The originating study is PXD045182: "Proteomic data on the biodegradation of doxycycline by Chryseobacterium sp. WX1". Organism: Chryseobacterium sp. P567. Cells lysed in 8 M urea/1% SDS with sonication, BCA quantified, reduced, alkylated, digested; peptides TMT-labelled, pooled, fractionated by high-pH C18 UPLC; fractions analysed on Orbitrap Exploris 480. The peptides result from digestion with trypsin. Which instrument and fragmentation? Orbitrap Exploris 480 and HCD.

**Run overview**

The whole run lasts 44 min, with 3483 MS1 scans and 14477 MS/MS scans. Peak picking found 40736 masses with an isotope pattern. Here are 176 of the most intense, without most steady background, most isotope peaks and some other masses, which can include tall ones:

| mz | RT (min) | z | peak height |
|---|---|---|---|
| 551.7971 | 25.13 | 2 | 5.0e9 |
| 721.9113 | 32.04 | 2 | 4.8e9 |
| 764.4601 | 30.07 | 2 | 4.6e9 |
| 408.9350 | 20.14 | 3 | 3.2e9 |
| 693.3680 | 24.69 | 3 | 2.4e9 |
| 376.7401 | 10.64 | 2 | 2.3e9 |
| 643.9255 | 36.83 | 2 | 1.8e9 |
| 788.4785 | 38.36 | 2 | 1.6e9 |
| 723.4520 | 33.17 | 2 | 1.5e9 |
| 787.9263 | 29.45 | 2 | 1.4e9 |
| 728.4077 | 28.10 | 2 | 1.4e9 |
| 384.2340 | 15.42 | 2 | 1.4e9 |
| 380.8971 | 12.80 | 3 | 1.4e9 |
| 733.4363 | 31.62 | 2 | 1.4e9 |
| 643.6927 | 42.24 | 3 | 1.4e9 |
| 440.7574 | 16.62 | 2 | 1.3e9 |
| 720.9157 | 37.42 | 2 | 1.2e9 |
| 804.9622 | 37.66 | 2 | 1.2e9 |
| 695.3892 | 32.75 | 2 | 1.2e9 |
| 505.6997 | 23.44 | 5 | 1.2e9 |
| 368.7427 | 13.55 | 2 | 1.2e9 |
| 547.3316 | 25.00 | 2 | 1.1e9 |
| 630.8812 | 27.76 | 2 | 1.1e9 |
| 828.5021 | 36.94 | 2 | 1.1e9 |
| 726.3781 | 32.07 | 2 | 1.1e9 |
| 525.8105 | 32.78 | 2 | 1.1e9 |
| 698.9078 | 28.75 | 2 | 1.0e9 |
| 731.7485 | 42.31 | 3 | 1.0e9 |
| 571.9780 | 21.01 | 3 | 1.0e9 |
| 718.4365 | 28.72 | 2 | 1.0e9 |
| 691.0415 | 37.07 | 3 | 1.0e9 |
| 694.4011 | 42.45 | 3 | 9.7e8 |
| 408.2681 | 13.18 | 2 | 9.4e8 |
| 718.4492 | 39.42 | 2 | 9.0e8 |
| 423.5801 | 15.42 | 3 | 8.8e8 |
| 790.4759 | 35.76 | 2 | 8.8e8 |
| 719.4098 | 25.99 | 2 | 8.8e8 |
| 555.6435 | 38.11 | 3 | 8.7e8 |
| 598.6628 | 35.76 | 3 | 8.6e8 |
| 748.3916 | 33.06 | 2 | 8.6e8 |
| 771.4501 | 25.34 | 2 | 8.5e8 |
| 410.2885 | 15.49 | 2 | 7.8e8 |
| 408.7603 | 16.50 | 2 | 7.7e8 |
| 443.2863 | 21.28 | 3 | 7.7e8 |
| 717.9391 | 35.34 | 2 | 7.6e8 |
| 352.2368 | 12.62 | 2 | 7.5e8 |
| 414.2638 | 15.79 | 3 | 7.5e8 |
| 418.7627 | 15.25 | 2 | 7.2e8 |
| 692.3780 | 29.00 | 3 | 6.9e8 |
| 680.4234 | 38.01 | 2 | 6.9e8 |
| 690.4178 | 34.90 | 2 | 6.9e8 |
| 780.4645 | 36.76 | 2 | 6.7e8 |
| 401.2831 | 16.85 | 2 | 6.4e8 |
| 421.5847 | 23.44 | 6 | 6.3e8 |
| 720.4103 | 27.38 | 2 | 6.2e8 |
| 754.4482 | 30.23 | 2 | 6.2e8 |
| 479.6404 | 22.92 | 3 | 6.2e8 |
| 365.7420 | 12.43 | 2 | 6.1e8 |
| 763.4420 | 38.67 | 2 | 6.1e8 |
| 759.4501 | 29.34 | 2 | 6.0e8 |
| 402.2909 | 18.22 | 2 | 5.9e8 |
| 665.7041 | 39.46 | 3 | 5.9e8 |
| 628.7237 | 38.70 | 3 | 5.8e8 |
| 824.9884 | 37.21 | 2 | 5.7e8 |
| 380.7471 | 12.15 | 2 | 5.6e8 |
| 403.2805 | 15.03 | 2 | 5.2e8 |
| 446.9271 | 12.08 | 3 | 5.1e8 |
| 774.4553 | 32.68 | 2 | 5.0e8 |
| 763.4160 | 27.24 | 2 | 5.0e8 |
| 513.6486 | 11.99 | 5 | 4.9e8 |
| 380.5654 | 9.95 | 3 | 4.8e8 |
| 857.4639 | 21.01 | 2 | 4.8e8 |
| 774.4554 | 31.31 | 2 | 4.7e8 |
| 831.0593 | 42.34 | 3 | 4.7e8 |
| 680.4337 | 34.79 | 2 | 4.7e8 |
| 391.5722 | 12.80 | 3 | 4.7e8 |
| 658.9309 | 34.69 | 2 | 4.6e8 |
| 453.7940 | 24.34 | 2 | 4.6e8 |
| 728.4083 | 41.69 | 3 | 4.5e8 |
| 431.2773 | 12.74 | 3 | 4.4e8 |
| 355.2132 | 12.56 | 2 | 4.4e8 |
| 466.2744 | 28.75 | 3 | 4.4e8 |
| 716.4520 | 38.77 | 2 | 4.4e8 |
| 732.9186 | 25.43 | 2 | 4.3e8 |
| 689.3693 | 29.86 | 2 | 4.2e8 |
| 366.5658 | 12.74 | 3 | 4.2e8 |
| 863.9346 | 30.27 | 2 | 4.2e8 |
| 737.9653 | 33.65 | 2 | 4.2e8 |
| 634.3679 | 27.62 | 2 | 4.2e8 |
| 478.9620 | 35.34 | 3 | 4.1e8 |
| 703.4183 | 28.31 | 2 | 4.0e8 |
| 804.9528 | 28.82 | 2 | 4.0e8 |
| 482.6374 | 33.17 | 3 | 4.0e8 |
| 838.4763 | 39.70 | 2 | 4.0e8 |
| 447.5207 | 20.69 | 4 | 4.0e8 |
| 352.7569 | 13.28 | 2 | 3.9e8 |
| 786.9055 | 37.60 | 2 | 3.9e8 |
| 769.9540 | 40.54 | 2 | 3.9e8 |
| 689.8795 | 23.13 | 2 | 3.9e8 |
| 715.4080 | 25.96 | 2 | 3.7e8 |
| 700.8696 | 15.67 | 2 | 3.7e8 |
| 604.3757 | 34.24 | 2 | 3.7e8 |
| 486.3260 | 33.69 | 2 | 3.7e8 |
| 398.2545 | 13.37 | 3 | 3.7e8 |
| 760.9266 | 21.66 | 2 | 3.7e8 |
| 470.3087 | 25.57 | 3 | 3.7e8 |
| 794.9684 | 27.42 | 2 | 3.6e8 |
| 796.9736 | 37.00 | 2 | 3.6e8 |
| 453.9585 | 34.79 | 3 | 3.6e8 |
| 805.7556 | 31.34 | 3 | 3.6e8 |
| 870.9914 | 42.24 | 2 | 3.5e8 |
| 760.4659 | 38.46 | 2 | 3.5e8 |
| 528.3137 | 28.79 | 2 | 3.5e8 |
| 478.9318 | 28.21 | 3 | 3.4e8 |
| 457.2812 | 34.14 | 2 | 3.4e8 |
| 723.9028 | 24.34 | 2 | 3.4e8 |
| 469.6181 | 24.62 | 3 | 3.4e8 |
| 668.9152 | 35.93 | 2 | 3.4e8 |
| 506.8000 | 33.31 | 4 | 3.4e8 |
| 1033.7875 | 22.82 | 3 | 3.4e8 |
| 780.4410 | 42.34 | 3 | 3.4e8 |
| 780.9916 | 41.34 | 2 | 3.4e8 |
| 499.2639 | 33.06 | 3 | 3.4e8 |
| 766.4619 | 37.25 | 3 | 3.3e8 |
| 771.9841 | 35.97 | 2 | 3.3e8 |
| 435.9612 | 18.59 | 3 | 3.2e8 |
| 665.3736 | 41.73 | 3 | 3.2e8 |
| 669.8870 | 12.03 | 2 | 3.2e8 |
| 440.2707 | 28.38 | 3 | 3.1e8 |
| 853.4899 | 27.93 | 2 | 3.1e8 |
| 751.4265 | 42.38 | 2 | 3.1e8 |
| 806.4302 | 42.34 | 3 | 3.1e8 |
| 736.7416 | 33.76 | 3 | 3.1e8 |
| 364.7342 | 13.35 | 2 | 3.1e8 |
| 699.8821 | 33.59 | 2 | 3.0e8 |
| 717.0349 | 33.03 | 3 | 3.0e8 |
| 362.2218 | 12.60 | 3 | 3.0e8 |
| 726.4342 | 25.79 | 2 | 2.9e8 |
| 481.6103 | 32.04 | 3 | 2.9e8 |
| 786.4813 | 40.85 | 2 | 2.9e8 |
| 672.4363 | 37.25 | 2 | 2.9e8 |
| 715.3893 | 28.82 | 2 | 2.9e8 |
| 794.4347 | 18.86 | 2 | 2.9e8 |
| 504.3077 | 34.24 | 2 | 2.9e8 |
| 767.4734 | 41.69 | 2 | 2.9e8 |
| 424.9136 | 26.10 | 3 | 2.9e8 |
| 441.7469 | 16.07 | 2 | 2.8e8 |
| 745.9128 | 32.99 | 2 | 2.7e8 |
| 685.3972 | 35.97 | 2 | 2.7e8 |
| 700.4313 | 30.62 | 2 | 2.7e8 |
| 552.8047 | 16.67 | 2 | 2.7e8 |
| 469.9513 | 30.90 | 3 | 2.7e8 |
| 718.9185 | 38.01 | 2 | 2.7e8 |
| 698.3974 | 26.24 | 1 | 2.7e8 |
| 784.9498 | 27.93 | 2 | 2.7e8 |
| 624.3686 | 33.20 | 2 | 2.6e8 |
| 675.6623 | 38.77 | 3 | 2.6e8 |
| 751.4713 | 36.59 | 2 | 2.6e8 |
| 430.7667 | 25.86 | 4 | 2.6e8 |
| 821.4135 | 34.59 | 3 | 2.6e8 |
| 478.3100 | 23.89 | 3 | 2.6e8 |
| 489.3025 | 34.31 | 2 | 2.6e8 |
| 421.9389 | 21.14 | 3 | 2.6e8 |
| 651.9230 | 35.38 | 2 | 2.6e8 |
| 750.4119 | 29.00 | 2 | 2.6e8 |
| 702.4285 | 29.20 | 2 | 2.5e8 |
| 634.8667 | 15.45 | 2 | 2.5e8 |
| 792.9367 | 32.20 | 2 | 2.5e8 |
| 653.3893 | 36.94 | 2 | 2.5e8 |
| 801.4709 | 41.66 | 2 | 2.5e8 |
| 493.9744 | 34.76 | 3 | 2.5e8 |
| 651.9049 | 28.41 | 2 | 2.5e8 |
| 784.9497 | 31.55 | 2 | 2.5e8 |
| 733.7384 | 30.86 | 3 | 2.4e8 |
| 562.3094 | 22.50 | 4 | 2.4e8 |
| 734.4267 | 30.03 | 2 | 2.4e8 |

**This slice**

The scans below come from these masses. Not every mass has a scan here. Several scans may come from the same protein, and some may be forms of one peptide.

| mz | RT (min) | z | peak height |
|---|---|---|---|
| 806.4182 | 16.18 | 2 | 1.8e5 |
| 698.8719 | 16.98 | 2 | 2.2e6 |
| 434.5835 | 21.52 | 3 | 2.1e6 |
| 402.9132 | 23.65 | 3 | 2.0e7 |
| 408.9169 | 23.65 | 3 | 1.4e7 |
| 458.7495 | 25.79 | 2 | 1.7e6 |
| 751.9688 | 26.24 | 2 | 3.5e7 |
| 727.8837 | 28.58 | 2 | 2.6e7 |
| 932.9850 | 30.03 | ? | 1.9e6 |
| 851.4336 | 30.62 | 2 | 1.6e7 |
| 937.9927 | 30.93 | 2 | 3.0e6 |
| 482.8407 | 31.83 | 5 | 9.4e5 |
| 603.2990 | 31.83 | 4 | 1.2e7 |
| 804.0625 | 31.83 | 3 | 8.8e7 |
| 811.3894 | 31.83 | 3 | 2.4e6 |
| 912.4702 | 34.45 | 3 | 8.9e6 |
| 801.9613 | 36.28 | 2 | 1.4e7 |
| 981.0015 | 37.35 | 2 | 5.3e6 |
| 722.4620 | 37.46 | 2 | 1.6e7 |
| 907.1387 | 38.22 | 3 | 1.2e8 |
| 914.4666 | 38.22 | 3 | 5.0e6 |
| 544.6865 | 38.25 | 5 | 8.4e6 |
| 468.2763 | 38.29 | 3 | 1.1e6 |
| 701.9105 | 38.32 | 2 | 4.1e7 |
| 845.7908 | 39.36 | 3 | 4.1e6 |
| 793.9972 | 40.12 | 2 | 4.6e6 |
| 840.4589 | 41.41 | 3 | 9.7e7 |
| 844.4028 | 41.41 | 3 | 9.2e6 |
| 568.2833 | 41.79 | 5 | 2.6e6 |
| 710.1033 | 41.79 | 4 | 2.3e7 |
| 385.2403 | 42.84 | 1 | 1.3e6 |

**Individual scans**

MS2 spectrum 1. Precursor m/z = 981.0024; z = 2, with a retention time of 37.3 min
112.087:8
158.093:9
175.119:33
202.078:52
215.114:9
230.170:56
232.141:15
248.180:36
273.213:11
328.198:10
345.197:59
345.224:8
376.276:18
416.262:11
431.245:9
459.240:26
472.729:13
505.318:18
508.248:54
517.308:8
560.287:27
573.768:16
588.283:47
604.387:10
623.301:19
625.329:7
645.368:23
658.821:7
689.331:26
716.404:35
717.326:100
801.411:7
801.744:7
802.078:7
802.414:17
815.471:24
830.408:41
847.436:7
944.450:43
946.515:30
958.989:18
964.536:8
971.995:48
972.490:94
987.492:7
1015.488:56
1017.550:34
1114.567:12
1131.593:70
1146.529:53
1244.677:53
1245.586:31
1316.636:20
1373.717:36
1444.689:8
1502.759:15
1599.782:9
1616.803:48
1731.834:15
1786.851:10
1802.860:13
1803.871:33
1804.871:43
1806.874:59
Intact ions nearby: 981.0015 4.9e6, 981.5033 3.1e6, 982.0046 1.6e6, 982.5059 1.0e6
Leading candidate: [TMT6plex]-DNEEINAMVAGATALGR
Match confidence: 99%
Other possibilities: none in contention
Ion assignments:
112.087: immonium R-NH3
158.093: y1-NH3+
175.119: y1+
215.114: y2-NH3+
230.170: cleaved tag
232.141: y2+
328.198: y3-NH3+
345.197: b1+
345.224: y3+
416.262: y4+
431.245: a2+
459.240: b2+
517.308: y5+
560.287: a3+
588.283: b3+
645.368: y7+
689.331: a4+
716.404: y8+
717.326: b4+
802.414: a5+
815.471: y9+
830.408: b5+
944.450: b6+
946.515: y10+
971.995: precursor-H2O++
972.490: precursor-NH3++
987.492: a7+
1015.488: b7+
1017.550: y11+
1114.567: y12-NH3+
1131.593: y12+
1146.529: b8+
1244.677: y13+
1245.586: b9+
1316.636: b10+
1373.717: y14+
1444.689: b12+
1502.759: y15+

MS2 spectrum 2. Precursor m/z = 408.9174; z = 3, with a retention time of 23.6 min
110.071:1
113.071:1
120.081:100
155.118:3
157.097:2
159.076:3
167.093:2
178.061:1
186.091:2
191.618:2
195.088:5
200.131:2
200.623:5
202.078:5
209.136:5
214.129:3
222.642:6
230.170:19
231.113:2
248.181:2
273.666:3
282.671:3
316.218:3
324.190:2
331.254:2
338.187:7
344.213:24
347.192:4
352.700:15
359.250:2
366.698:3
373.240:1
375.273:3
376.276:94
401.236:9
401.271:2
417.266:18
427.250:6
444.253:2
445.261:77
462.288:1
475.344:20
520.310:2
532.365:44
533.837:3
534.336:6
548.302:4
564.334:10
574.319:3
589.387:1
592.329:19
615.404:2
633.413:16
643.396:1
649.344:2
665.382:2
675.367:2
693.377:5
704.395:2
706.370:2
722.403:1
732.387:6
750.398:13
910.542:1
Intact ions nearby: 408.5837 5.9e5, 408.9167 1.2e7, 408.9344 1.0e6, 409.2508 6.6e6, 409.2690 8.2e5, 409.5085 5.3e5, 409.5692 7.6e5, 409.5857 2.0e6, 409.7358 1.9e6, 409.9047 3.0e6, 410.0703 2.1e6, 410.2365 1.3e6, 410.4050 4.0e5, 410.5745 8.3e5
Leading candidate: [TMT6plex]-NTFTGVK[TMT6plex]
Match confidence: 99%
Other possibilities: none in contention
Ion assignments:
120.081: immonium F
157.097: GV internal
159.076: TG internal
230.170: cleaved tag
316.218: a1+
344.213: b1+
359.250: y1-NH3+
376.276: y1+
417.266: a2+
427.250: b2-H2O+
445.261: b2+
475.344: y2+
532.365: y3+
564.334: a3+
574.319: b3-H2O+
592.329: b3+
615.404: y4-H2O+
633.413: y4+
665.382: a4+
675.367: b4-H2O+
693.377: b4+
722.403: a5+
732.387: b5-H2O+
750.398: b5+

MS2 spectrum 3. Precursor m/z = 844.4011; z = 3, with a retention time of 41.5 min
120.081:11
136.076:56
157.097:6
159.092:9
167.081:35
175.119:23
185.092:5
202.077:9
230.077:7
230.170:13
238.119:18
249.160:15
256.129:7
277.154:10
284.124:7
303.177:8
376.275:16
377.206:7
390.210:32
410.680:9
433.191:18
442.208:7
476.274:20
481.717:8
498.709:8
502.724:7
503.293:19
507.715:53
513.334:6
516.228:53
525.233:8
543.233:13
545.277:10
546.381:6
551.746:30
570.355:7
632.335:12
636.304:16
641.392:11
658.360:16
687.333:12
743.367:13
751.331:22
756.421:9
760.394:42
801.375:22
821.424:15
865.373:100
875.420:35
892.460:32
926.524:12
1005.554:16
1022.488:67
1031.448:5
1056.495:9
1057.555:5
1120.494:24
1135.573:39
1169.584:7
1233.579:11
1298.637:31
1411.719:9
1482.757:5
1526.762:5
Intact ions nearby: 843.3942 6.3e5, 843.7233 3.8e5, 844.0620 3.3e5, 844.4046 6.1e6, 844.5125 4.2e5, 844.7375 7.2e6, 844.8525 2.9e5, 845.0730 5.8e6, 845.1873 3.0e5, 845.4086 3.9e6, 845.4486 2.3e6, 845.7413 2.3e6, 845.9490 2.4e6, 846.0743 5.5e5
Leading candidate: [TMT6plex]-M[Oxidation]VC[Carbamidomethyl]DNPSALYLFDQELSQR
Match confidence: 90%
Other possibilities: none in contention
Ion assignments:
120.081: immonium F
136.076: immonium Y
157.097: PS-CO internal
167.081: PS-H2O internal
175.119: y1+
185.092: PS internal
230.077: DN internal
230.170: cleaved tag
238.119: PSA-H2O internal
249.160: LY-CO internal
256.129: PSA internal
277.154: LY internal
303.177: y2+
377.206: b1+
390.210: y3+
476.274: b2+
503.293: y4+
632.335: y5+
636.304: b3+
687.333: b4-CH4SO+
743.367: y6-NH3+
751.331: b4+
760.394: y6+
801.375: b5-CH4SO+
865.373: b5+
875.420: y7+
1022.488: y8+
1031.448: b7-H2O+
1056.495: b8-CH4SO+
1120.494: b8+
1135.573: y9+
1169.584: b9-CH4SO+
1233.579: b9+
1298.637: y10+
1411.719: y11+
1482.757: y12+

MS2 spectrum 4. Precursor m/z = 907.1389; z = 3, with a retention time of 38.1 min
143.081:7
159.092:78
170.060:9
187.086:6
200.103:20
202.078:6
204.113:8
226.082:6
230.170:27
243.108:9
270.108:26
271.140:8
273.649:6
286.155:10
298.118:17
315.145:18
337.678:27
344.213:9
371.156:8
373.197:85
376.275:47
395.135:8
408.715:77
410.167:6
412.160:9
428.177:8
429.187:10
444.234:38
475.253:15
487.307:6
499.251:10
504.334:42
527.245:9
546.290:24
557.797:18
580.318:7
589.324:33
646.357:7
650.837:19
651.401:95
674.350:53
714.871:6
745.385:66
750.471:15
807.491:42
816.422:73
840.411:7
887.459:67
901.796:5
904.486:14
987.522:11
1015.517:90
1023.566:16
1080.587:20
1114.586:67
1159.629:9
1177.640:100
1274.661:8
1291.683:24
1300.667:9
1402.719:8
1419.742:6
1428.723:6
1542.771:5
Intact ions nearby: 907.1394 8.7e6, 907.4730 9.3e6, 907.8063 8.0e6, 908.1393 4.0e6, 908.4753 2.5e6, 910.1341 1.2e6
Leading candidate: [TMT6plex]-NMAQAAAQVWQNPGDTGVFQK[TMT6plex]
Match confidence: 99%
Other possibilities: none in contention
Ion assignments:
143.081: AA internal
159.092: immonium W
200.103: AQ internal
230.170: cleaved tag
243.108: QN internal
270.108: PGD internal
271.140: AQA internal
286.155: VW internal
315.145: WQ internal
344.213: b1+
371.156: PGDT internal
376.275: y1+
428.177: PGDTG internal
429.187: WQN internal
475.253: b2+
487.307: y2-NH3+
504.334: y2+
527.245: PGDTGV internal
546.290: b3+
580.318: y9-H2O++
589.324: y9++
646.357: a4+
651.401: y3+
674.350: b4+
745.385: b5+
750.471: y4+
807.491: y5+
816.422: b6+
887.459: b7+
987.522: a8+
1015.517: b8+
1023.566: y7+
1080.587: y8+
1114.586: b9+
1159.629: y9-H2O+
1177.640: y9+
1274.661: y10-NH3+
1291.683: y10+
1300.667: b10+
1402.719: y11-NH3+
1419.742: y11+
1428.723: b11+
1542.771: b12+

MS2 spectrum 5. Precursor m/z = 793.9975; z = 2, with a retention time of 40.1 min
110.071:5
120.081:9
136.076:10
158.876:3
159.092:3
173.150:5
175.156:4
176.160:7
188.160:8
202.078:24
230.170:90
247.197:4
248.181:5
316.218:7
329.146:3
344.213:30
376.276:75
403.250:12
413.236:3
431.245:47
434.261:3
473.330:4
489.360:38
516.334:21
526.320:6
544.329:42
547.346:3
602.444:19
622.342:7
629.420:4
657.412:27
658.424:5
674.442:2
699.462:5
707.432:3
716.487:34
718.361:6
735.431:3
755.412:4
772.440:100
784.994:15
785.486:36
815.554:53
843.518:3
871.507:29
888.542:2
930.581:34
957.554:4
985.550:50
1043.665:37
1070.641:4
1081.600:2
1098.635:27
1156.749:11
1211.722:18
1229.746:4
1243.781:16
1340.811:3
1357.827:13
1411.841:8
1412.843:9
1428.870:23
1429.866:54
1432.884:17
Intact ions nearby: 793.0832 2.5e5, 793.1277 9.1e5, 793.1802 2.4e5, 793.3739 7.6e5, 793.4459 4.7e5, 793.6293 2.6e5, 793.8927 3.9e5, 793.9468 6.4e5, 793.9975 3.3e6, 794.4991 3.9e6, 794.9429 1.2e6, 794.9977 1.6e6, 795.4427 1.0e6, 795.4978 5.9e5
Leading candidate: [TMT6plex]-NSILDVNILK[TMT6plex]
Match confidence: 99%
Other possibilities: none in contention
Ion assignments:
230.170: cleaved tag
316.218: a1+
329.146: DVN internal
344.213: b1+
376.276: y1+
403.250: a2+
413.236: b2-H2O+
431.245: b2+
489.360: y2+
516.334: a3+
526.320: b3-H2O+
544.329: b3+
602.444: y3+
629.420: a4+
657.412: b4+
699.462: y4-NH3+
716.487: y4+
755.412: b5-NH3+
772.440: b5+
784.994: precursor-H2O++
785.486: precursor-NH3++
815.554: y5+
843.518: a6+
871.507: b6+
930.581: y6+
957.554: a7+
985.550: b7+
1043.665: y7+
1070.641: a8+
1081.600: b8-NH3+
1098.635: b8+
1156.749: y8+
1211.722: b9+
1243.781: y9+

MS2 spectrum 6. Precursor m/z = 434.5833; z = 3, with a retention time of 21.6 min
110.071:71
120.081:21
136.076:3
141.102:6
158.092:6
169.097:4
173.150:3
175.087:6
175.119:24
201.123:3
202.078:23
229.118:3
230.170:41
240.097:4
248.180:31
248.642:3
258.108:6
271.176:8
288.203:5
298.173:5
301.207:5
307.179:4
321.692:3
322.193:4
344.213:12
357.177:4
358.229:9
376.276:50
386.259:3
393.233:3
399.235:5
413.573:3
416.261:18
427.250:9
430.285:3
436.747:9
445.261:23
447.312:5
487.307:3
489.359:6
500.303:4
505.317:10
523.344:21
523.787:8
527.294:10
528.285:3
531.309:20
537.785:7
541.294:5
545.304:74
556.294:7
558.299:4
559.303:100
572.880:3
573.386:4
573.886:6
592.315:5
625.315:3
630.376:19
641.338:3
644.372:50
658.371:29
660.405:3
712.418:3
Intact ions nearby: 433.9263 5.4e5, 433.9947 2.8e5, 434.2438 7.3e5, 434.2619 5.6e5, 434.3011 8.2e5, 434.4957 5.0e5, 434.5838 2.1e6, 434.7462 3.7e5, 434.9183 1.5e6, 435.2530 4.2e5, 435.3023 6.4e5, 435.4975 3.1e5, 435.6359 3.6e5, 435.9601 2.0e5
Leading candidate: [TMT6plex]-AGSNVVEQIR
Match confidence: 99%
Other possibilities: none in contention
Ion assignments:
158.092: y1-NH3+
175.119: y1+
201.123: VE-CO internal
229.118: VE internal
230.170: cleaved tag
240.097: EQ-H2O internal
258.108: EQ internal
271.176: y2-NH3+
288.203: y2+
301.207: b1+
357.177: VEQ internal
358.229: b2+
399.235: y3-NH3+
416.261: y3+
427.250: b3-H2O+
445.261: b3+
527.294: y4-H2O+
531.309: a4+
541.294: b4-H2O+
545.304: y4+
559.303: b4+
630.376: a5+
644.372: y5+
658.371: b5+

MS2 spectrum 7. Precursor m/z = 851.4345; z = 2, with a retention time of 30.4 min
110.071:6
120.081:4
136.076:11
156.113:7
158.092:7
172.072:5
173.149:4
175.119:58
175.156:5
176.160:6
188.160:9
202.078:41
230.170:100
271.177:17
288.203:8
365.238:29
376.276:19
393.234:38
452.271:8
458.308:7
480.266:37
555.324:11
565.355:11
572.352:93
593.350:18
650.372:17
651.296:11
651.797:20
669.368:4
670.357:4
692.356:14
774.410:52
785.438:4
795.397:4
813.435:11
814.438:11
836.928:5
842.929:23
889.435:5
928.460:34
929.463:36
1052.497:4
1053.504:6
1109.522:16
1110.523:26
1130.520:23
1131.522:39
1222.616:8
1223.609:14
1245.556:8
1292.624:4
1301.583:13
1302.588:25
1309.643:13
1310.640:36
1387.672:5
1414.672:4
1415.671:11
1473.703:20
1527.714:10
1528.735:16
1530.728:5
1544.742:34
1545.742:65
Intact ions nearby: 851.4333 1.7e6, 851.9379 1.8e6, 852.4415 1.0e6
Leading candidate: [TMT6plex]-YSLGYDSDNGIIR
Match confidence: 99%
Other possibilities: none in contention
Ion assignments:
136.076: immonium Y
158.092: y1-NH3+
172.072: NG internal
175.119: y1+
230.170: cleaved tag
271.177: y2-NH3+
288.203: y2+
365.238: a1+
393.234: b1+
452.271: a2+
458.308: y4+
480.266: b2+
555.324: y5-NH3+
565.355: a3+
572.352: y5+
593.350: b3+
650.372: b4+
669.368: y6-H2O+
670.357: y6-NH3+
774.410: y7+
785.438: a5+
813.435: b5+
814.438: b5+ iso1
842.929: precursor-NH3++
889.435: y8+
928.460: b6+
929.463: b6+ iso1
1052.497: y9+
1109.522: y10+
1130.520: b8+
1222.616: y11+
1301.583: b10+
1309.643: y12+
1414.672: b11+

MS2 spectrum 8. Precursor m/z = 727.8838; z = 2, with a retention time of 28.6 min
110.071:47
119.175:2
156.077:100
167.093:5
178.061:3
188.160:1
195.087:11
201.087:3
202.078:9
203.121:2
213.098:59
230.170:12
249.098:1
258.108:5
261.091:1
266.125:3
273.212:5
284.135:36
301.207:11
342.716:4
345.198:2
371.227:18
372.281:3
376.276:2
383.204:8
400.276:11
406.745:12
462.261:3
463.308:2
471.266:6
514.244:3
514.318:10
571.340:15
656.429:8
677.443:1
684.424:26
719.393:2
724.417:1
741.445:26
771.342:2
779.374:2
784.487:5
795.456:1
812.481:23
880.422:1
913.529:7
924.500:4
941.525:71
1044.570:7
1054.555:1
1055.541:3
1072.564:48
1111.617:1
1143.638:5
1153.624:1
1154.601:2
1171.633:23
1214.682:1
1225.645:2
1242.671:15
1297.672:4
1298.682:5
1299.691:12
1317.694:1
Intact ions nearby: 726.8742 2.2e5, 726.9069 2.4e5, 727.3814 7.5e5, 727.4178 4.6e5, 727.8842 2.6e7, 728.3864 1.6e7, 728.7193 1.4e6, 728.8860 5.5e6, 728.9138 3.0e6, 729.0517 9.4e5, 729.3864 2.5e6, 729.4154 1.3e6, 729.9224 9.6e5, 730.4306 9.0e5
Leading candidate: [TMT6plex]-AVNGLGAEMVAGH
Match confidence: 99%
Other possibilities: none in contention
Ion assignments:
110.071: immonium H
156.077: y1+
195.087: y2-H2O+
201.087: AE internal
213.098: y2+
230.170: cleaved tag
258.108: GAE internal
261.091: EM internal
266.125: y3-H2O+
273.212: a1+
284.135: y3+
301.207: b1+
372.281: a2+
383.204: y4+
400.276: b2+
514.244: y5+
514.318: b3+
571.340: b4+
656.429: a5+
684.424: b5+
724.417: b6-NH3+
741.445: b6+
771.342: y8+
784.487: a7+
795.456: b7-NH3+
812.481: b7+
913.529: a8+
924.500: b8-NH3+
941.525: b8+
1044.570: a9+
1054.555: b9-H2O+
1055.541: b9-NH3+
1072.564: b9+
1143.638: a10+
1153.624: b10-H2O+
1154.601: b10-NH3+
1171.633: b10+
1214.682: a11+
1225.645: b11-NH3+
1242.671: b11+
1299.691: b12+

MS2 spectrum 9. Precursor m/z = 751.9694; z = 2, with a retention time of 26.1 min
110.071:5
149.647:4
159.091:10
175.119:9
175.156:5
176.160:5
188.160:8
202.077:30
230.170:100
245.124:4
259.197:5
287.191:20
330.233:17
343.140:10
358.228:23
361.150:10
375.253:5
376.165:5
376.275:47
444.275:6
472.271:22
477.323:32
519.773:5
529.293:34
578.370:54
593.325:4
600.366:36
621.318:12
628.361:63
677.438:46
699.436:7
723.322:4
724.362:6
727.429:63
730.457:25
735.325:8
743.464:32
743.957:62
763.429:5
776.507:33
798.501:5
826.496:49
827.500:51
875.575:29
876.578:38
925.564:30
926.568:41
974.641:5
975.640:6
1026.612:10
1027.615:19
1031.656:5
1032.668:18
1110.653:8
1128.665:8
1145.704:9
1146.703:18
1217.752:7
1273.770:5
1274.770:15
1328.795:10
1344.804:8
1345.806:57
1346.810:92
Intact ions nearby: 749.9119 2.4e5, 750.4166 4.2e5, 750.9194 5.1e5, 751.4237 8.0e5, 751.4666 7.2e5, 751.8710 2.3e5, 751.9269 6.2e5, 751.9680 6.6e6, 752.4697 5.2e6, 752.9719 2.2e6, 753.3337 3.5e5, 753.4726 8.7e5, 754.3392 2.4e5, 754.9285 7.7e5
Leading candidate: [TMT6plex]-GANGVVVVTTK[TMT6plex]
Match confidence: 99%
Other possibilities: none in contention
Ion assignments:
230.170: cleaved tag
259.197: a1+
287.191: b1+
330.233: a2+
358.228: b2+
376.275: y1+
444.275: a3+
472.271: b3+
477.323: y2+
529.293: b4+
578.370: y3+
600.366: y10-NH3++
628.361: b5+
677.438: y4+
699.436: a6+
727.429: b6+
776.507: y5+
798.501: a7+
826.496: b7+
827.500: b7+ iso1
875.575: y6+
925.564: b8+
974.641: y7+
1026.612: b9+
1031.656: y8+
1145.704: y9+

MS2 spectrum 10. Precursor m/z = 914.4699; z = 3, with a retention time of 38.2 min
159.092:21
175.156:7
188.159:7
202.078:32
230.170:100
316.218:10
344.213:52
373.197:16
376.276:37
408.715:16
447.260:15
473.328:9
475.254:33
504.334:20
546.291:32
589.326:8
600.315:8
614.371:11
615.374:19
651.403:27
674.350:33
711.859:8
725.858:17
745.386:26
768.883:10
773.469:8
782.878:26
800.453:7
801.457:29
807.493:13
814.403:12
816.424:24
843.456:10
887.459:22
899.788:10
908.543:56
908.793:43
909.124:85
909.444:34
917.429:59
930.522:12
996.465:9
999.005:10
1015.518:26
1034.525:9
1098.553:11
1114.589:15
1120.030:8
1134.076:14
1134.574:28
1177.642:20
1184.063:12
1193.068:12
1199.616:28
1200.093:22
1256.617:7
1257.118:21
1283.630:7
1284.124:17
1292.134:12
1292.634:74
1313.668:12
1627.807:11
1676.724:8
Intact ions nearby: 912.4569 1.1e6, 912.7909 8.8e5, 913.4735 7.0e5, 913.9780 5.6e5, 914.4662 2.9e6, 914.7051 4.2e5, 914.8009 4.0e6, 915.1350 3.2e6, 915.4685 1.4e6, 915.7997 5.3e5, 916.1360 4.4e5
Against scan 4, this peptide measures about 21.99 Da heavier. The peaks in common include scan 4's b6+, b7+, b8+, b9+, y1+, y2+, y3+ and y5+. Shifted by that mass, divided by the ion's charge: scan 4's y9+ to 1199.616, y9++ to 600.315, y10+ to 1313.668.
Leading candidate: [TMT6plex]-NMAQAAAQVWQNPGDTGVFQK[TMT6plex] and a sodium ion in place of a proton (+21.982 Da), position not fixed by the fragments
Match confidence: 90%
Other possibilities: none in contention
Ion assignments:
159.092: immonium W
230.170: cleaved tag
316.218: a1+
344.213: b1+
376.276: y1+
447.260: a2+
475.254: b2+
504.334: y2+
546.291: b3+
600.315: y9++
651.403: y3+
674.350: b4+
745.386: b5+
807.493: y5+
814.403: y12++
816.424: b6+
887.459: b7+
908.543: y6+
908.793: precursor-NH3+++
909.124: precursor-NH3+++ iso1
999.005: y16++
1015.518: b8+
1034.525: y17++
1098.553: y18++
1114.589: b9+
1134.076: y19++
1134.574: y19++ iso1
1199.616: y9+
1283.630: b10-NH3+
1313.668: y10+
1627.807: y12+

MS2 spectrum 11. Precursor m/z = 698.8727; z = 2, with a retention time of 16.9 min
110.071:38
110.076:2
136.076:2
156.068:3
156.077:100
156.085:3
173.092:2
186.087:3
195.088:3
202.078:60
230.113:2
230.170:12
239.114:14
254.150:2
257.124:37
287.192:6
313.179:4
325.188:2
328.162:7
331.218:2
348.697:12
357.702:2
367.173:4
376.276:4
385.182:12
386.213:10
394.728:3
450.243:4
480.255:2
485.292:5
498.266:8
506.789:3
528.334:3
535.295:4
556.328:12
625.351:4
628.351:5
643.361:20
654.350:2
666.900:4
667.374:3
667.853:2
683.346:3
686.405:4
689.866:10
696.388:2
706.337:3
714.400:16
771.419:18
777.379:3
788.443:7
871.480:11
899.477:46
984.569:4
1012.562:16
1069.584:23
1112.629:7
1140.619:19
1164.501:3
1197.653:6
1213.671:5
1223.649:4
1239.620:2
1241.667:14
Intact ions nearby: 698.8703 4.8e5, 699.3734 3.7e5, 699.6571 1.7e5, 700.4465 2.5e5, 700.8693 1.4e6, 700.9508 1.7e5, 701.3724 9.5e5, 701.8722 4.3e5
Leading candidate: [TMT6plex]-GPTASAGQLGATH
Match confidence: 99%
Other possibilities: none in contention
Ion assignments:
110.071: immonium H
156.077: y1+
173.092: TA internal
186.087: GQ internal
230.113: ASA internal
230.170: cleaved tag
239.114: y2-H2O+
257.124: y2+
287.192: b1+
328.162: y3+
367.173: y4-H2O+
385.182: y4+
480.255: y5-H2O+
485.292: b3+
498.266: y5+
528.334: a4+
556.328: b4+
625.351: b5-H2O+
643.361: b5+
683.346: y7+
686.405: a6+
689.866: precursor-H2O++
696.388: b6-H2O+
714.400: b6+
771.419: b7+
871.480: a8+
899.477: b8+
984.569: a9+
1012.562: b9+
1069.584: b10+
1112.629: a11+
1140.619: b11+
1213.671: a12+
1223.649: b12-H2O+
1241.667: b12+

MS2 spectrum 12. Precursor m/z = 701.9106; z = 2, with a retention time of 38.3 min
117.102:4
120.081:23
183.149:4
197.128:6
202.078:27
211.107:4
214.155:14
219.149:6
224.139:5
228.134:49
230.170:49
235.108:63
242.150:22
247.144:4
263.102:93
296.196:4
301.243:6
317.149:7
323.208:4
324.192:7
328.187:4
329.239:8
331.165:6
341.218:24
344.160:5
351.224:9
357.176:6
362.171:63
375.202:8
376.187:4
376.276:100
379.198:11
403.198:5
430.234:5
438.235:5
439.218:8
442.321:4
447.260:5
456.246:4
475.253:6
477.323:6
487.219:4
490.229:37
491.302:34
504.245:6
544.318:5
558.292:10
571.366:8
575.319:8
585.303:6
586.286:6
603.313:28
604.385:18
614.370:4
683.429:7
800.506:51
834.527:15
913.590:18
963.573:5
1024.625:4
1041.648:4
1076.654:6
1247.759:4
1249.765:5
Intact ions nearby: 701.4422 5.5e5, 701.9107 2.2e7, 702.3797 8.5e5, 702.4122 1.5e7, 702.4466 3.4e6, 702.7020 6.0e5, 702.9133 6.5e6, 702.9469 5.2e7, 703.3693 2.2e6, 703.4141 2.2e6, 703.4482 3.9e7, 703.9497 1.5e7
Leading candidate: DFVQLVPLDK[TMT6plex]
Match confidence: 99%
Other possibilities: none in contention
Ion assignments:
120.081: immonium F
197.128: VP internal
214.155: QL-CO internal
219.149: FV-CO internal
228.134: VQ internal
230.170: cleaved tag
235.108: a2+
242.150: QL internal
247.144: FV internal
263.102: b2+
341.218: VQL internal
344.160: b3-H2O+
362.171: b3+
375.202: FVQ internal
376.276: y1+
490.229: b4+
491.302: y2+
575.319: a5+
585.303: b5-H2O+
586.286: b5-NH3+
603.313: b5+
604.385: y3+
683.429: y4-H2O+
800.506: y5+
913.590: y6+
1024.625: y7-NH3+
1041.648: y7+

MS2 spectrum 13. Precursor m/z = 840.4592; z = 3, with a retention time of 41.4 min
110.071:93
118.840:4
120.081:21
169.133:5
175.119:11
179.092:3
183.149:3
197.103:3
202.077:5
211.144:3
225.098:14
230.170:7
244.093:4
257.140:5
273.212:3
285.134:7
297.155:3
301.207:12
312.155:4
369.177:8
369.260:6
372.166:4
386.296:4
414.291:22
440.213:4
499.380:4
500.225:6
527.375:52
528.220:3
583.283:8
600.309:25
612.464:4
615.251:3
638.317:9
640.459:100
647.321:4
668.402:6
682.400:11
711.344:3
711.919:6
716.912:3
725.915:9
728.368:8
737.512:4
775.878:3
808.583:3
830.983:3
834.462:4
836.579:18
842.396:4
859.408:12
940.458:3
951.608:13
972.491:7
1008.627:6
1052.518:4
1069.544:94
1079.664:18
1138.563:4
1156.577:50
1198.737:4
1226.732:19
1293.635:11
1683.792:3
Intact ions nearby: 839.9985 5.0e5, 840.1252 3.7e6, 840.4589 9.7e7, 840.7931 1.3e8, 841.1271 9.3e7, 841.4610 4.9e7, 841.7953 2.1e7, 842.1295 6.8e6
Leading candidate: [TMT6plex]-ALLLPVN[Deamidated]GAFHSPLMQPAQER
Match confidence: 99%
Other possibilities: none in contention
Ion assignments:
110.071: immonium H
120.081: immonium F
175.119: y1+
183.149: LP-CO internal
197.103: HS-CO internal
211.144: LP internal
225.098: HS internal
230.170: cleaved tag
244.093: N[Deamidated]GA internal
257.140: FH-CO internal
273.212: a1+
285.134: FH internal
297.155: QPA internal
301.207: b1+
312.155: PVN[Deamidated] internal
369.177: PVN[Deamidated]G internal
372.166: FHS internal
386.296: a2+
414.291: b2+
440.213: PVN[Deamidated]GA internal
499.380: a3+
527.375: b3+
583.283: y5-NH3+
600.309: y5+
612.464: a4+
638.317: y11-H2O++
640.459: b4+
647.321: y11++
682.400: b11++
711.344: y6-NH3+
716.912: b12-H2O++
725.915: b12++
728.368: y6+
737.512: b5+
775.878: y14-H2O++
808.583: a6+
830.983: b14++
834.462: precursor-H2O+++
836.579: b6+
842.396: y15++
859.408: y7+
940.458: y17++
951.608: b7+
972.491: y8+
1008.627: b8+
1052.518: y9-NH3+
1069.544: y9+
1079.664: b9+
1138.563: y10-H2O+
1156.577: y10+
1198.737: a10+
1226.732: b10+
1293.635: y11+
1683.792: y15+

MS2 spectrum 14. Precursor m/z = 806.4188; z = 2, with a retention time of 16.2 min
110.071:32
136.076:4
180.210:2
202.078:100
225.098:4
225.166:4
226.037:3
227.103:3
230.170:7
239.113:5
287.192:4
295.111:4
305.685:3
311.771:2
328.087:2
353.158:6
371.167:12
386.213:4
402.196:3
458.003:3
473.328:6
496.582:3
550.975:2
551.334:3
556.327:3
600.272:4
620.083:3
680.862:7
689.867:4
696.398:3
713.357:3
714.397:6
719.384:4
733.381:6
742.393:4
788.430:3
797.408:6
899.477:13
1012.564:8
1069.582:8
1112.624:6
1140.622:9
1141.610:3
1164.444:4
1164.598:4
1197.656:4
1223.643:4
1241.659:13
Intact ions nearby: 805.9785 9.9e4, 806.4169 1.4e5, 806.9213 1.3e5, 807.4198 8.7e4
Against scan 11, this peptide measures about 215.09 Da heavier. The peaks in common include scan 11's b1+, b4+, b6+, b8+, b9+, b10+, b11+ and b12+. Moved by the same mass: scan 11's y1+ to 371.167 (y3+ here), y4+ to 600.272 (y6+ here), y5+ to 713.357 (y7+ here).
Leading candidate: [TMT6plex]-GPTASAGQLGATHSQ
Match confidence: 99%
Other possibilities: none in contention
Ion assignments:
110.071: immonium H
225.098: HS internal
230.170: cleaved tag
239.113: TH internal
287.192: b1+
353.158: y3-H2O+
371.167: y3+
556.327: b4+
600.272: y6+
680.862: b13-H2O++
689.867: b13++
713.357: y7+
714.397: b6+
733.381: b14++
797.408: precursor-H2O++
899.477: b8+
1012.564: b9+
1069.582: b10+
1112.624: a11+
1140.622: b11+
1241.659: b12+

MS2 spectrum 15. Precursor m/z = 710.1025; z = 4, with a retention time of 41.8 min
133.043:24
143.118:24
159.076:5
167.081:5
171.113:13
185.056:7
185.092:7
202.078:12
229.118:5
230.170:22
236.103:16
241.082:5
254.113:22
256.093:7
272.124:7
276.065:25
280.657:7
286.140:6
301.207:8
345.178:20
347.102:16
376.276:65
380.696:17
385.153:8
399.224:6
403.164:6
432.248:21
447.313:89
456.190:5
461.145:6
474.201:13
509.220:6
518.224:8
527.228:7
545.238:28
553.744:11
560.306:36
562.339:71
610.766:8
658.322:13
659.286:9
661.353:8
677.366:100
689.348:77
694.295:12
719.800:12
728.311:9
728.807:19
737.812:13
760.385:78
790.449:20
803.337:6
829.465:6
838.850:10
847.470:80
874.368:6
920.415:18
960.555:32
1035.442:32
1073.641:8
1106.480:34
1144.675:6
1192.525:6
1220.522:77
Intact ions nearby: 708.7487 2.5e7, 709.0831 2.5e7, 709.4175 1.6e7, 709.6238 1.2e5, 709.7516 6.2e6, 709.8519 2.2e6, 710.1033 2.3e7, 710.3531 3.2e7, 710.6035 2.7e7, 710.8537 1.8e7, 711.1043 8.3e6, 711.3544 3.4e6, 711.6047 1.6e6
Leading candidate: [TMT6plex]-AMQEAC[Carbamidomethyl]DANPSSMAAILGLDDAK[TMT6plex]
Match confidence: 99%
Other possibilities: none in contention
Ion assignments:
133.043: immonium C(cam)
143.118: LG-CO internal
167.081: PS-H2O internal
171.113: LG internal
185.092: PS internal
229.118: LD internal
230.170: cleaved tag
254.113: PSS-H2O internal
272.124: PSS internal
276.065: C[Carbamidomethyl]D internal
286.140: GLD internal
301.207: b1+
347.102: AC[Carbamidomethyl]D internal
376.276: y1+
399.224: LGLD internal
403.164: PSSM internal
432.248: b2+
447.313: y2+
461.145: C[Carbamidomethyl]DAN internal
474.201: PSSMA internal
545.238: PSSMAA internal
560.306: b3+
562.339: y3+
661.353: a4+
677.366: y4+
689.348: b4+
760.385: b5+
790.449: y5+
829.465: y6-H2O+
847.470: y6+
920.415: b6+
960.555: y7+
1035.442: b7+
1073.641: y8+
1106.480: b8+
1144.675: y9+
1192.525: a9+
1220.522: b9+

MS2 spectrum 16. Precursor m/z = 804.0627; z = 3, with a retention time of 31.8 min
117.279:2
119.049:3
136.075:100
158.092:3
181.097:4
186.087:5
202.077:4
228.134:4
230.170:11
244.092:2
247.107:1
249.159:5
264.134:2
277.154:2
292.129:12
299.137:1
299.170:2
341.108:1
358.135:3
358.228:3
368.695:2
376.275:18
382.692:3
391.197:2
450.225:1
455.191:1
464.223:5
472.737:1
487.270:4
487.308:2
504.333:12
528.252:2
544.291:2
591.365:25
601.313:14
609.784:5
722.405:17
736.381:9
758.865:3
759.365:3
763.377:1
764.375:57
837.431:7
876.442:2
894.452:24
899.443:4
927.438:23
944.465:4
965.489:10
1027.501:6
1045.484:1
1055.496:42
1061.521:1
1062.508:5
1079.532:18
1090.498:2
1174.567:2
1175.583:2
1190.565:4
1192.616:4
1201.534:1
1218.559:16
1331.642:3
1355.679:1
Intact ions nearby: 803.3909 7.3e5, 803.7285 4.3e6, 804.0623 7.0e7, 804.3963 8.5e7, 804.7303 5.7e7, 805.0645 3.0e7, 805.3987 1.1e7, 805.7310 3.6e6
Leading candidate: [TMT6plex]-QEGGYYQYINAGDMSQK[TMT6plex]
Match confidence: 99%
Other possibilities: none in contention
Ion assignments:
136.075: immonium Y
158.092: NA-CO internal
186.087: NA internal
228.134: IN internal
230.170: cleaved tag
244.092: EGG internal
249.159: YI-CO internal
264.134: YQ-CO internal
277.154: YI internal
292.129: YQ internal
299.170: INA internal
358.135: NAGD internal
358.228: b1+
376.275: y1+
391.197: YIN internal
455.191: YYQ internal
487.270: b2+
487.308: y2-NH3+
504.333: y2+
544.291: b3+
591.365: y3+
601.313: b4+
722.405: y4+
736.381: a5+
764.375: b5+
837.431: y5+
876.442: y6-H2O+
894.452: y6+
899.443: a6+
927.438: b6+
965.489: y7+
1027.501: a7+
1055.496: b7+
1061.521: y8-H2O+
1062.508: y8-NH3+
1079.532: y8+
1175.583: y9-NH3+
1190.565: a8+
1192.616: y9+
1201.534: b8-NH3+
1218.559: b8+
1331.642: b9+
1355.679: y10+

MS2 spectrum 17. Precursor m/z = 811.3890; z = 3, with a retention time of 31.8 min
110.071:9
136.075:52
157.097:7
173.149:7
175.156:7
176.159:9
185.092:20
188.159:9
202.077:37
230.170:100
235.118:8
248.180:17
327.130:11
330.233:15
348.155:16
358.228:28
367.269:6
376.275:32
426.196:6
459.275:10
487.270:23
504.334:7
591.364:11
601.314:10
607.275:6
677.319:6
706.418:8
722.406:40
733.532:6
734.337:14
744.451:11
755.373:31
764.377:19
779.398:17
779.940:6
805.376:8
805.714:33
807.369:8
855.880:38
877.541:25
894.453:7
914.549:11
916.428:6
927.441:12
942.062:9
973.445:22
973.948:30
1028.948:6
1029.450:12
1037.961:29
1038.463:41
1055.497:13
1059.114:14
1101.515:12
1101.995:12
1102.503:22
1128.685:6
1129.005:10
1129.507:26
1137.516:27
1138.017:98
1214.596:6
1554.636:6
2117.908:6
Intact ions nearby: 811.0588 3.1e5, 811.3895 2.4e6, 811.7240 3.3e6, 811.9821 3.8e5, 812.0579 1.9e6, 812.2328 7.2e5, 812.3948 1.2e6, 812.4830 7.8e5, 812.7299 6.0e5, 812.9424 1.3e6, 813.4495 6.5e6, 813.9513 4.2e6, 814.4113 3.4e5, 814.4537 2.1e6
Relative to scan 16, this peptide measures about 21.98 Da heavier. Recurring here: that scan's b4+, b5+, b6+, b7+, y1+, y2+, y3+ and y4+. Moved by the same mass: scan 16's y6+ to 916.428, y8+ to 1101.515, y9+ to 1214.596.
Leading candidate: [TMT6plex]-QEGGYYQYINAGDMSQK[TMT6plex], carrying a sodium ion in place of a proton (+21.982 Da) at an undetermined site
Match confidence: 90%
Other possibilities: none in contention
Ion assignments:
136.075: immonium Y
230.170: cleaved tag
330.233: a1+
358.228: b1+
376.275: y1+
459.275: a2+
487.270: b2+
504.334: y2+
591.364: y3+
601.314: b4+
722.406: y4+
764.377: b5+
805.714: precursor-NH3+++
916.428: y6+
927.441: b6+
973.445: y15++
973.948: y15++ iso1
1029.450: y16-NH3++
1037.961: y16++
1038.463: b7-NH3+
1055.497: b7+
1101.515: y8+
1214.596: y9+

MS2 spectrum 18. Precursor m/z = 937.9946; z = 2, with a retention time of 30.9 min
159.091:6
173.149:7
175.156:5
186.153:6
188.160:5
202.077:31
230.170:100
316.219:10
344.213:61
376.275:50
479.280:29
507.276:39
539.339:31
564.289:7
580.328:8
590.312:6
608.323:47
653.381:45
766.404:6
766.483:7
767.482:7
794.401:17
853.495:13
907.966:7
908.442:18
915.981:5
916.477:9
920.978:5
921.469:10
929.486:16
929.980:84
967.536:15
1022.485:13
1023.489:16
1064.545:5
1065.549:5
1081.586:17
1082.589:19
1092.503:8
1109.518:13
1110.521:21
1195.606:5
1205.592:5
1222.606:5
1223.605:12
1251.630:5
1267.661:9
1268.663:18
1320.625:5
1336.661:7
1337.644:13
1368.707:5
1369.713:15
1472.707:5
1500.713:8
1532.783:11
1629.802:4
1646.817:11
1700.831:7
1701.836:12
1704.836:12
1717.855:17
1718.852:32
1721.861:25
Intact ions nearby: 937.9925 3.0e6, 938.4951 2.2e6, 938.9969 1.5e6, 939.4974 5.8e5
Leading candidate: [TMT6plex]-NYTWNNSINYK[TMT6plex]
Match confidence: 99%
Other possibilities: none in contention
Ion assignments:
159.091: immonium W
230.170: cleaved tag
316.219: a1+
344.213: b1+
376.275: y1+
479.280: a2+
507.276: b2+
539.339: y2+
580.328: a3+
590.312: b3-H2O+
608.323: b3+
653.381: y3+
766.404: a4+
794.401: b4+
853.495: y5+
908.442: b5+
929.486: precursor-NH3++
967.536: y6+
1022.485: b6+
1023.489: b6+ iso1
1064.545: y7-NH3+
1065.549: y7-NH3+ iso1
1081.586: y7+
1082.589: y7+ iso1
1092.503: b7-NH3+
1109.518: b7+
1222.606: b8+
1267.661: y8+
1368.707: y9+

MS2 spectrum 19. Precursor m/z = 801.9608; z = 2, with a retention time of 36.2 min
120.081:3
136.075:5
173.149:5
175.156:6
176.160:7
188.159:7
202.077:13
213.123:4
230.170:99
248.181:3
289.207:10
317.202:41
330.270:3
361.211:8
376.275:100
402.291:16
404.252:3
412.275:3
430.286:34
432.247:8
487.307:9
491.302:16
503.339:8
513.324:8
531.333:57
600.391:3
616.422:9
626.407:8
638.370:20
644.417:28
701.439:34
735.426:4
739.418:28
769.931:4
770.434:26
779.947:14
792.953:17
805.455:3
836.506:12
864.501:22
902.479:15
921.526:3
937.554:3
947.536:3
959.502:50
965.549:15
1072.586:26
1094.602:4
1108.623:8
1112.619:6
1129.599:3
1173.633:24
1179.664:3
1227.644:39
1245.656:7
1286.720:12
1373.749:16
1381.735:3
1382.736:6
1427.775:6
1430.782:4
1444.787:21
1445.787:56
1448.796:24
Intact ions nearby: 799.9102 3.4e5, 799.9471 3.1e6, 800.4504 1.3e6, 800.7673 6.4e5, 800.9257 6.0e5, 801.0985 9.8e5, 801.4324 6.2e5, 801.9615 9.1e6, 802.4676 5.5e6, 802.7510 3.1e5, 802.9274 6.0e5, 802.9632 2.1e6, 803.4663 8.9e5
Leading candidate: [TMT6plex]-SLTLGYTFDK[TMT6plex]
Match confidence: 99%
Other possibilities: none in contention
Ion assignments:
120.081: immonium F
136.075: immonium Y
230.170: cleaved tag
289.207: a1+
317.202: b1+
376.275: y1+
402.291: a2+
412.275: b2-H2O+
430.286: b2+
491.302: y2+
503.339: a3+
513.324: b3-H2O+
531.333: b3+
616.422: a4+
626.407: b4-H2O+
638.370: y3+
644.417: b4+
701.439: b5+
739.418: y4+
792.953: precursor-H2O++
836.506: a6+
864.501: b6+
902.479: y5+
937.554: a7+
947.536: b7-H2O+
959.502: y6+
965.549: b7+
1072.586: y7+
1094.602: b8-H2O+
1112.619: b8+
1173.633: y8+
1227.644: b9+
1286.720: y9+

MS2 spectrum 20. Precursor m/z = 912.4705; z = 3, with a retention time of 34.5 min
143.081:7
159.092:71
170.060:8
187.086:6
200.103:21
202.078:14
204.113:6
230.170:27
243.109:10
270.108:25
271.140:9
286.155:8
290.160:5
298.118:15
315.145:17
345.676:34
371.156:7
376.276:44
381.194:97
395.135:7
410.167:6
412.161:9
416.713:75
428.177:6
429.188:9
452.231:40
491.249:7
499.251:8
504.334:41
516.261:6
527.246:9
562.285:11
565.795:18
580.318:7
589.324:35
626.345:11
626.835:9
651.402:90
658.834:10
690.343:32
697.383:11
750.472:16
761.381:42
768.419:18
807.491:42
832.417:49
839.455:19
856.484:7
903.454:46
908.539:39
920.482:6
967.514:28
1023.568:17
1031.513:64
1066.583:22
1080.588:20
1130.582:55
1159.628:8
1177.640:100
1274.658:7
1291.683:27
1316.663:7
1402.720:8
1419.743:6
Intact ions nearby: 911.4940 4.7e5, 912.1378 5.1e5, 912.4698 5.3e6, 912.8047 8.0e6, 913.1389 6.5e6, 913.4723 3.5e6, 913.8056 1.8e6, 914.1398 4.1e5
Relative to scan 4, this peptide measures about 15.99 Da heavier. The peaks in common include that scan's y4+, y5+, y7+, y8+, y9+, y9++, y10+ and y11+. Shifted by that mass: scan 4's b2+ to 491.249, b3+ to 562.285, b4+ to 690.343, b5+ to 761.381, b6+ to 832.417.
Leading candidate: [TMT6plex]-NM[Oxidation]AQAAAQVWQNPGDTGVFQK[TMT6plex]
Match confidence: 99%
Other possibilities: none in contention
Ion assignments:
143.081: AA internal
159.092: immonium W
200.103: AQ internal
230.170: cleaved tag
243.109: QN internal
270.108: PGD internal
271.140: AQA internal
286.155: VW internal
315.145: WQ internal
371.156: PGDT internal
376.276: y1+
428.177: PGDTG internal
429.188: WQN internal
491.249: b2+
504.334: y2+
527.246: PGDTGV internal
562.285: b3+
580.318: y9-H2O++
589.324: y9++
626.345: b4-CH4SO+
651.402: y3+
690.343: b4+
697.383: b5-CH4SO+
750.472: y4+
761.381: b5+
768.419: b6-CH4SO+
807.491: y5+
832.417: b6+
839.455: b7-CH4SO+
903.454: b7+
908.539: y6+
967.514: b8-CH4SO+
1023.568: y7+
1031.513: b8+
1066.583: b9-CH4SO+
1080.588: y8+
1130.582: b9+
1159.628: y9-H2O+
1177.640: y9+
1274.658: y10-NH3+
1291.683: y10+
1316.663: b10+
1402.720: y11-NH3+
1419.743: y11+

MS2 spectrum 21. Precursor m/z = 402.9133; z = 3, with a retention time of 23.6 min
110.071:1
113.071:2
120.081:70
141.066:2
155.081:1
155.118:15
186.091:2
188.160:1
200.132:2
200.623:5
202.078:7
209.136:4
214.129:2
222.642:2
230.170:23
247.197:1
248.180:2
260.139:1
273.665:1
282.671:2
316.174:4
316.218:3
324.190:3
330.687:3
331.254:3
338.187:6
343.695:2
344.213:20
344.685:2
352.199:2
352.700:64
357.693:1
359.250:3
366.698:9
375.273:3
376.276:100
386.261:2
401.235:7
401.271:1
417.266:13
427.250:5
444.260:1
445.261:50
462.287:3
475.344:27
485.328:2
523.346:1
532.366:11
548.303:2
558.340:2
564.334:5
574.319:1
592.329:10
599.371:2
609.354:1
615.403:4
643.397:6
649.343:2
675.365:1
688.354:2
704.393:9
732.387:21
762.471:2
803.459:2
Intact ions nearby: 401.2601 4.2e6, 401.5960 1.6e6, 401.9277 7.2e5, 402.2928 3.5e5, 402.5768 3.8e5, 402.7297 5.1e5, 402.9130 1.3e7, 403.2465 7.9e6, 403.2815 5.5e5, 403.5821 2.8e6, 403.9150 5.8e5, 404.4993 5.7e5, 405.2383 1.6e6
Relative to scan 2, the neutral mass is about 18.01 Da lighter. Recurring here: that scan's b1+, b2+, b3+, y1+, y2+ and y3+. Shifted by that mass: scan 2's b4+ to 675.365, b5+ to 732.387, y4+ to 615.403.
Leading candidate: [TMT6plex]-NTFT[Dehydrated]GVK[TMT6plex]
Match confidence: 90%
Other possibilities: none in contention
Ion assignments:
113.071: T[Dehydrated]G-CO internal
120.081: immonium F
141.066: T[Dehydrated]G internal
230.170: cleaved tag
316.218: a1+
344.213: b1+
359.250: y1-NH3+
376.276: y1+
417.266: a2+
427.250: b2-H2O+
445.261: b2+
475.344: y2+
532.366: y3+
564.334: a3+
574.319: b3-H2O+
592.329: b3+
615.403: y4+
675.365: b4+
704.393: a5+
732.387: b5+
762.471: y5+

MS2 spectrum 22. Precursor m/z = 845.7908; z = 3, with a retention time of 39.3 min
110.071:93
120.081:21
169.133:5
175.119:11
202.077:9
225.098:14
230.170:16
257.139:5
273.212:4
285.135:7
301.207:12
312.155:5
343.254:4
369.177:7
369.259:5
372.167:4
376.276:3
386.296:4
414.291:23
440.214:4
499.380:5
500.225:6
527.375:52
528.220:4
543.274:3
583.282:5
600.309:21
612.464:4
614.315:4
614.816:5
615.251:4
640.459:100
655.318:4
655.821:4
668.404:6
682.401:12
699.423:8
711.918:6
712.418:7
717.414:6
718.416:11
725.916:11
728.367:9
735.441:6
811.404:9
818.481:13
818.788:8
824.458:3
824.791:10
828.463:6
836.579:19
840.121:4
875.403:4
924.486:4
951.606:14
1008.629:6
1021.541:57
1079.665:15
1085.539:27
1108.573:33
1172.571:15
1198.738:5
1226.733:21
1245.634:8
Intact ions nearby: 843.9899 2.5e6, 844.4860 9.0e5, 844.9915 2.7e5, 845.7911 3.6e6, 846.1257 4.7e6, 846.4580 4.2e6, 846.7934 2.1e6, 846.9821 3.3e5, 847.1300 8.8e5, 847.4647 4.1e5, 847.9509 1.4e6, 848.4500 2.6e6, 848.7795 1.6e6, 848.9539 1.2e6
Relative to scan 13, this peptide measures about 15.99 Da heavier. Recurring here: scan 13's b8+, b9+, b10+, b11++, b12++, y1+, y5+ and y6+. Moved by the same mass, divided by the ion's charge: that scan's y7+ to 875.403, y9+ to 1085.539, y10+ to 1172.571, y11++ to 655.318.
Leading candidate: [TMT6plex]-ALLLPVN[Deamidated]GAFHSPLM[Oxidation]QPAQER
Match confidence: 99%
Other possibilities: none in contention
Ion assignments:
110.071: immonium H
120.081: immonium F
175.119: y1+
225.098: HS internal
230.170: cleaved tag
257.139: FH-CO internal
273.212: a1+
285.135: FH internal
301.207: b1+
312.155: PVN[Deamidated] internal
369.177: PVN[Deamidated]G internal
372.167: FHS internal
386.296: a2+
414.291: b2+
440.214: PVN[Deamidated]GA internal
499.380: a3+
527.375: b3+
543.274: y9++
583.282: y5-NH3+
600.309: y5+
612.464: a4+
640.459: b4+
655.318: y11++
655.821: y11++ iso1
682.401: b11++
725.916: b12++
728.367: y6+
811.404: y7-CH4SO+
824.458: precursor-CH4SO+++
824.791: precursor-CH4SO+++ iso1
836.579: b6+
840.121: precursor-NH3+++
875.403: y7+
924.486: y8-CH4SO+
951.606: b7+
1008.629: b8+
1021.541: y9-CH4SO+
1079.665: b9+
1085.539: y9+
1108.573: y10-CH4SO+
1172.571: y10+
1198.738: a10+
1226.733: b10+
1245.634: y11-CH4SO+

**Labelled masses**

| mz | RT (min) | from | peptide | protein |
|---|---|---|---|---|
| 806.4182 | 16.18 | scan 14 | [TMT6plex]-GPTASAGQLGATHSQ | Pyruvate dehydrogenase complex E1 component subunit beta (A0A411DJY8) |
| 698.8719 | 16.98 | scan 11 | [TMT6plex]-GPTASAGQLGATH | Pyruvate dehydrogenase complex E1 component subunit beta (A0A411DJY8) |
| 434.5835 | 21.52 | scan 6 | [TMT6plex]-AGSNVVEQIR | SusC/RagA family TonB-linked outer membrane protein (A0A411DJ50) |
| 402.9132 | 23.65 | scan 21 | [TMT6plex]-NTFT[Dehydrated]GVK[TMT6plex] | SusC/RagA family TonB-linked outer membrane protein (A0A411DJ50) |
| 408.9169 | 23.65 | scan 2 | [TMT6plex]-NTFTGVK[TMT6plex] | SusC/RagA family TonB-linked outer membrane protein (A0A411DJ50) |
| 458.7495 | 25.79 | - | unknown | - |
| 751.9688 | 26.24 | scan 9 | [TMT6plex]-GANGVVVVTTK[TMT6plex] | SusC/RagA family TonB-linked outer membrane protein (A0A411DJ50) |
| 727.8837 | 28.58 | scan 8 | [TMT6plex]-AVNGLGAEMVAGH | fabD |
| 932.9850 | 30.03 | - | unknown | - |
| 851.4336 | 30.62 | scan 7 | [TMT6plex]-YSLGYDSDNGIIR | SusC/RagA family TonB-linked outer membrane protein (A0A411DJ50) |
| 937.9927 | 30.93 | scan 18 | [TMT6plex]-NYTWNNSINYK[TMT6plex] | SusC/RagA family TonB-linked outer membrane protein (A0A411DJ50) |
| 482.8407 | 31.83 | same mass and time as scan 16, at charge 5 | [TMT6plex]-QEGGYYQYINAGDMSQK[TMT6plex] | SusC/RagA family TonB-linked outer membrane protein (A0A411DJ50) |
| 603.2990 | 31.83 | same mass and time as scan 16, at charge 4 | [TMT6plex]-QEGGYYQYINAGDMSQK[TMT6plex] | SusC/RagA family TonB-linked outer membrane protein (A0A411DJ50) |
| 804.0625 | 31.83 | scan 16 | [TMT6plex]-QEGGYYQYINAGDMSQK[TMT6plex] | SusC/RagA family TonB-linked outer membrane protein (A0A411DJ50) |
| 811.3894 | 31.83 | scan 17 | [TMT6plex]-QEGGYYQYINAGDMSQK[TMT6plex] plus a sodium ion in place of a proton (+21.982 Da), site not determined | SusC/RagA family TonB-linked outer membrane protein (A0A411DJ50) |
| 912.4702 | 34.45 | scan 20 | [TMT6plex]-NM[Oxidation]AQAAAQVWQNPGDTGVFQK[TMT6plex] | SusC/RagA family TonB-linked outer membrane protein (A0A411DJ50) |
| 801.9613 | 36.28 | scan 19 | [TMT6plex]-SLTLGYTFDK[TMT6plex] | SusC/RagA family TonB-linked outer membrane protein (A0A411DJ50) |
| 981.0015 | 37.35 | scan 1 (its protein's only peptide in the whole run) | [TMT6plex]-DNEEINAMVAGATALGR | SDR family oxidoreductase (A0A411DMM3) (rests on one peptide) |
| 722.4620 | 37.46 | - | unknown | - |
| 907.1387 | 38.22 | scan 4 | [TMT6plex]-NMAQAAAQVWQNPGDTGVFQK[TMT6plex] | SusC/RagA family TonB-linked outer membrane protein (A0A411DJ50) |
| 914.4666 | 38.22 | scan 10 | [TMT6plex]-NMAQAAAQVWQNPGDTGVFQK[TMT6plex], carrying a sodium ion in place of a proton (+21.982 Da) at an undetermined site | SusC/RagA family TonB-linked outer membrane protein (A0A411DJ50) |
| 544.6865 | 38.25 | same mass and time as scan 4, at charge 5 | [TMT6plex]-NMAQAAAQVWQNPGDTGVFQK[TMT6plex] | SusC/RagA family TonB-linked outer membrane protein (A0A411DJ50) |
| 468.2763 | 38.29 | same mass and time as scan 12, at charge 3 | DFVQLVPLDK[TMT6plex] | SusC/RagA family TonB-linked outer membrane protein (A0A411DJ50) |
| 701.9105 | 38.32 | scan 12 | DFVQLVPLDK[TMT6plex] | SusC/RagA family TonB-linked outer membrane protein (A0A411DJ50) |
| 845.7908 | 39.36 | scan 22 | [TMT6plex]-ALLLPVN[Deamidated]GAFHSPLM[Oxidation]QPAQER | fabD |
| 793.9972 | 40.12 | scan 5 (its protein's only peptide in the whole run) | [TMT6plex]-NSILDVNILK[TMT6plex] | Lipoprotein (A0AAD0YYM7) (rests on one peptide) |
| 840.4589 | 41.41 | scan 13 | [TMT6plex]-ALLLPVN[Deamidated]GAFHSPLMQPAQER | fabD |
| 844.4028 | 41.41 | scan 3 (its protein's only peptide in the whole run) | [TMT6plex]-M[Oxidation]VC[Carbamidomethyl]DNPSALYLFDQELSQR | Ferritin (A0AAD1DX14) (rests on one peptide) |
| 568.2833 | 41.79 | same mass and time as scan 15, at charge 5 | [TMT6plex]-AMQEAC[Carbamidomethyl]DANPSSMAAILGLDDAK[TMT6plex] | fabD |
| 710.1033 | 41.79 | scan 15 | [TMT6plex]-AMQEAC[Carbamidomethyl]DANPSSMAAILGLDDAK[TMT6plex] | fabD |
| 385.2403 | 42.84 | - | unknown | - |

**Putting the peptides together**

- Scans 2, 4, 6, 7, 9, 10, 12, 16, 17, 18, 19, 20 and 21: 9 peptides of SusC/RagA family TonB-linked outer membrane protein (EU348_04210, A0A411DJ50, Chryseobacterium indologenes). These scans cover residues 154-164, 256-268, 341-350, 421-431, 479-485, 637-663, 811-831 and 854-863 of its 931 residues.
- Scans 8, 13, 15 and 22: 3 peptides of Malonyl CoA-acyl carrier protein transacylase (fabD, A0A411DR06, Chryseobacterium indologenes). These scans cover residues 74-86, 115-137 and 184-204 of its 291 residues.
- Scans 11 and 14: 2 peptides of Pyruvate dehydrogenase complex E1 component subunit beta (EU348_05510, A0A411DJY8, Chryseobacterium indologenes). These scans cover residues 117-131 of its 326 residues.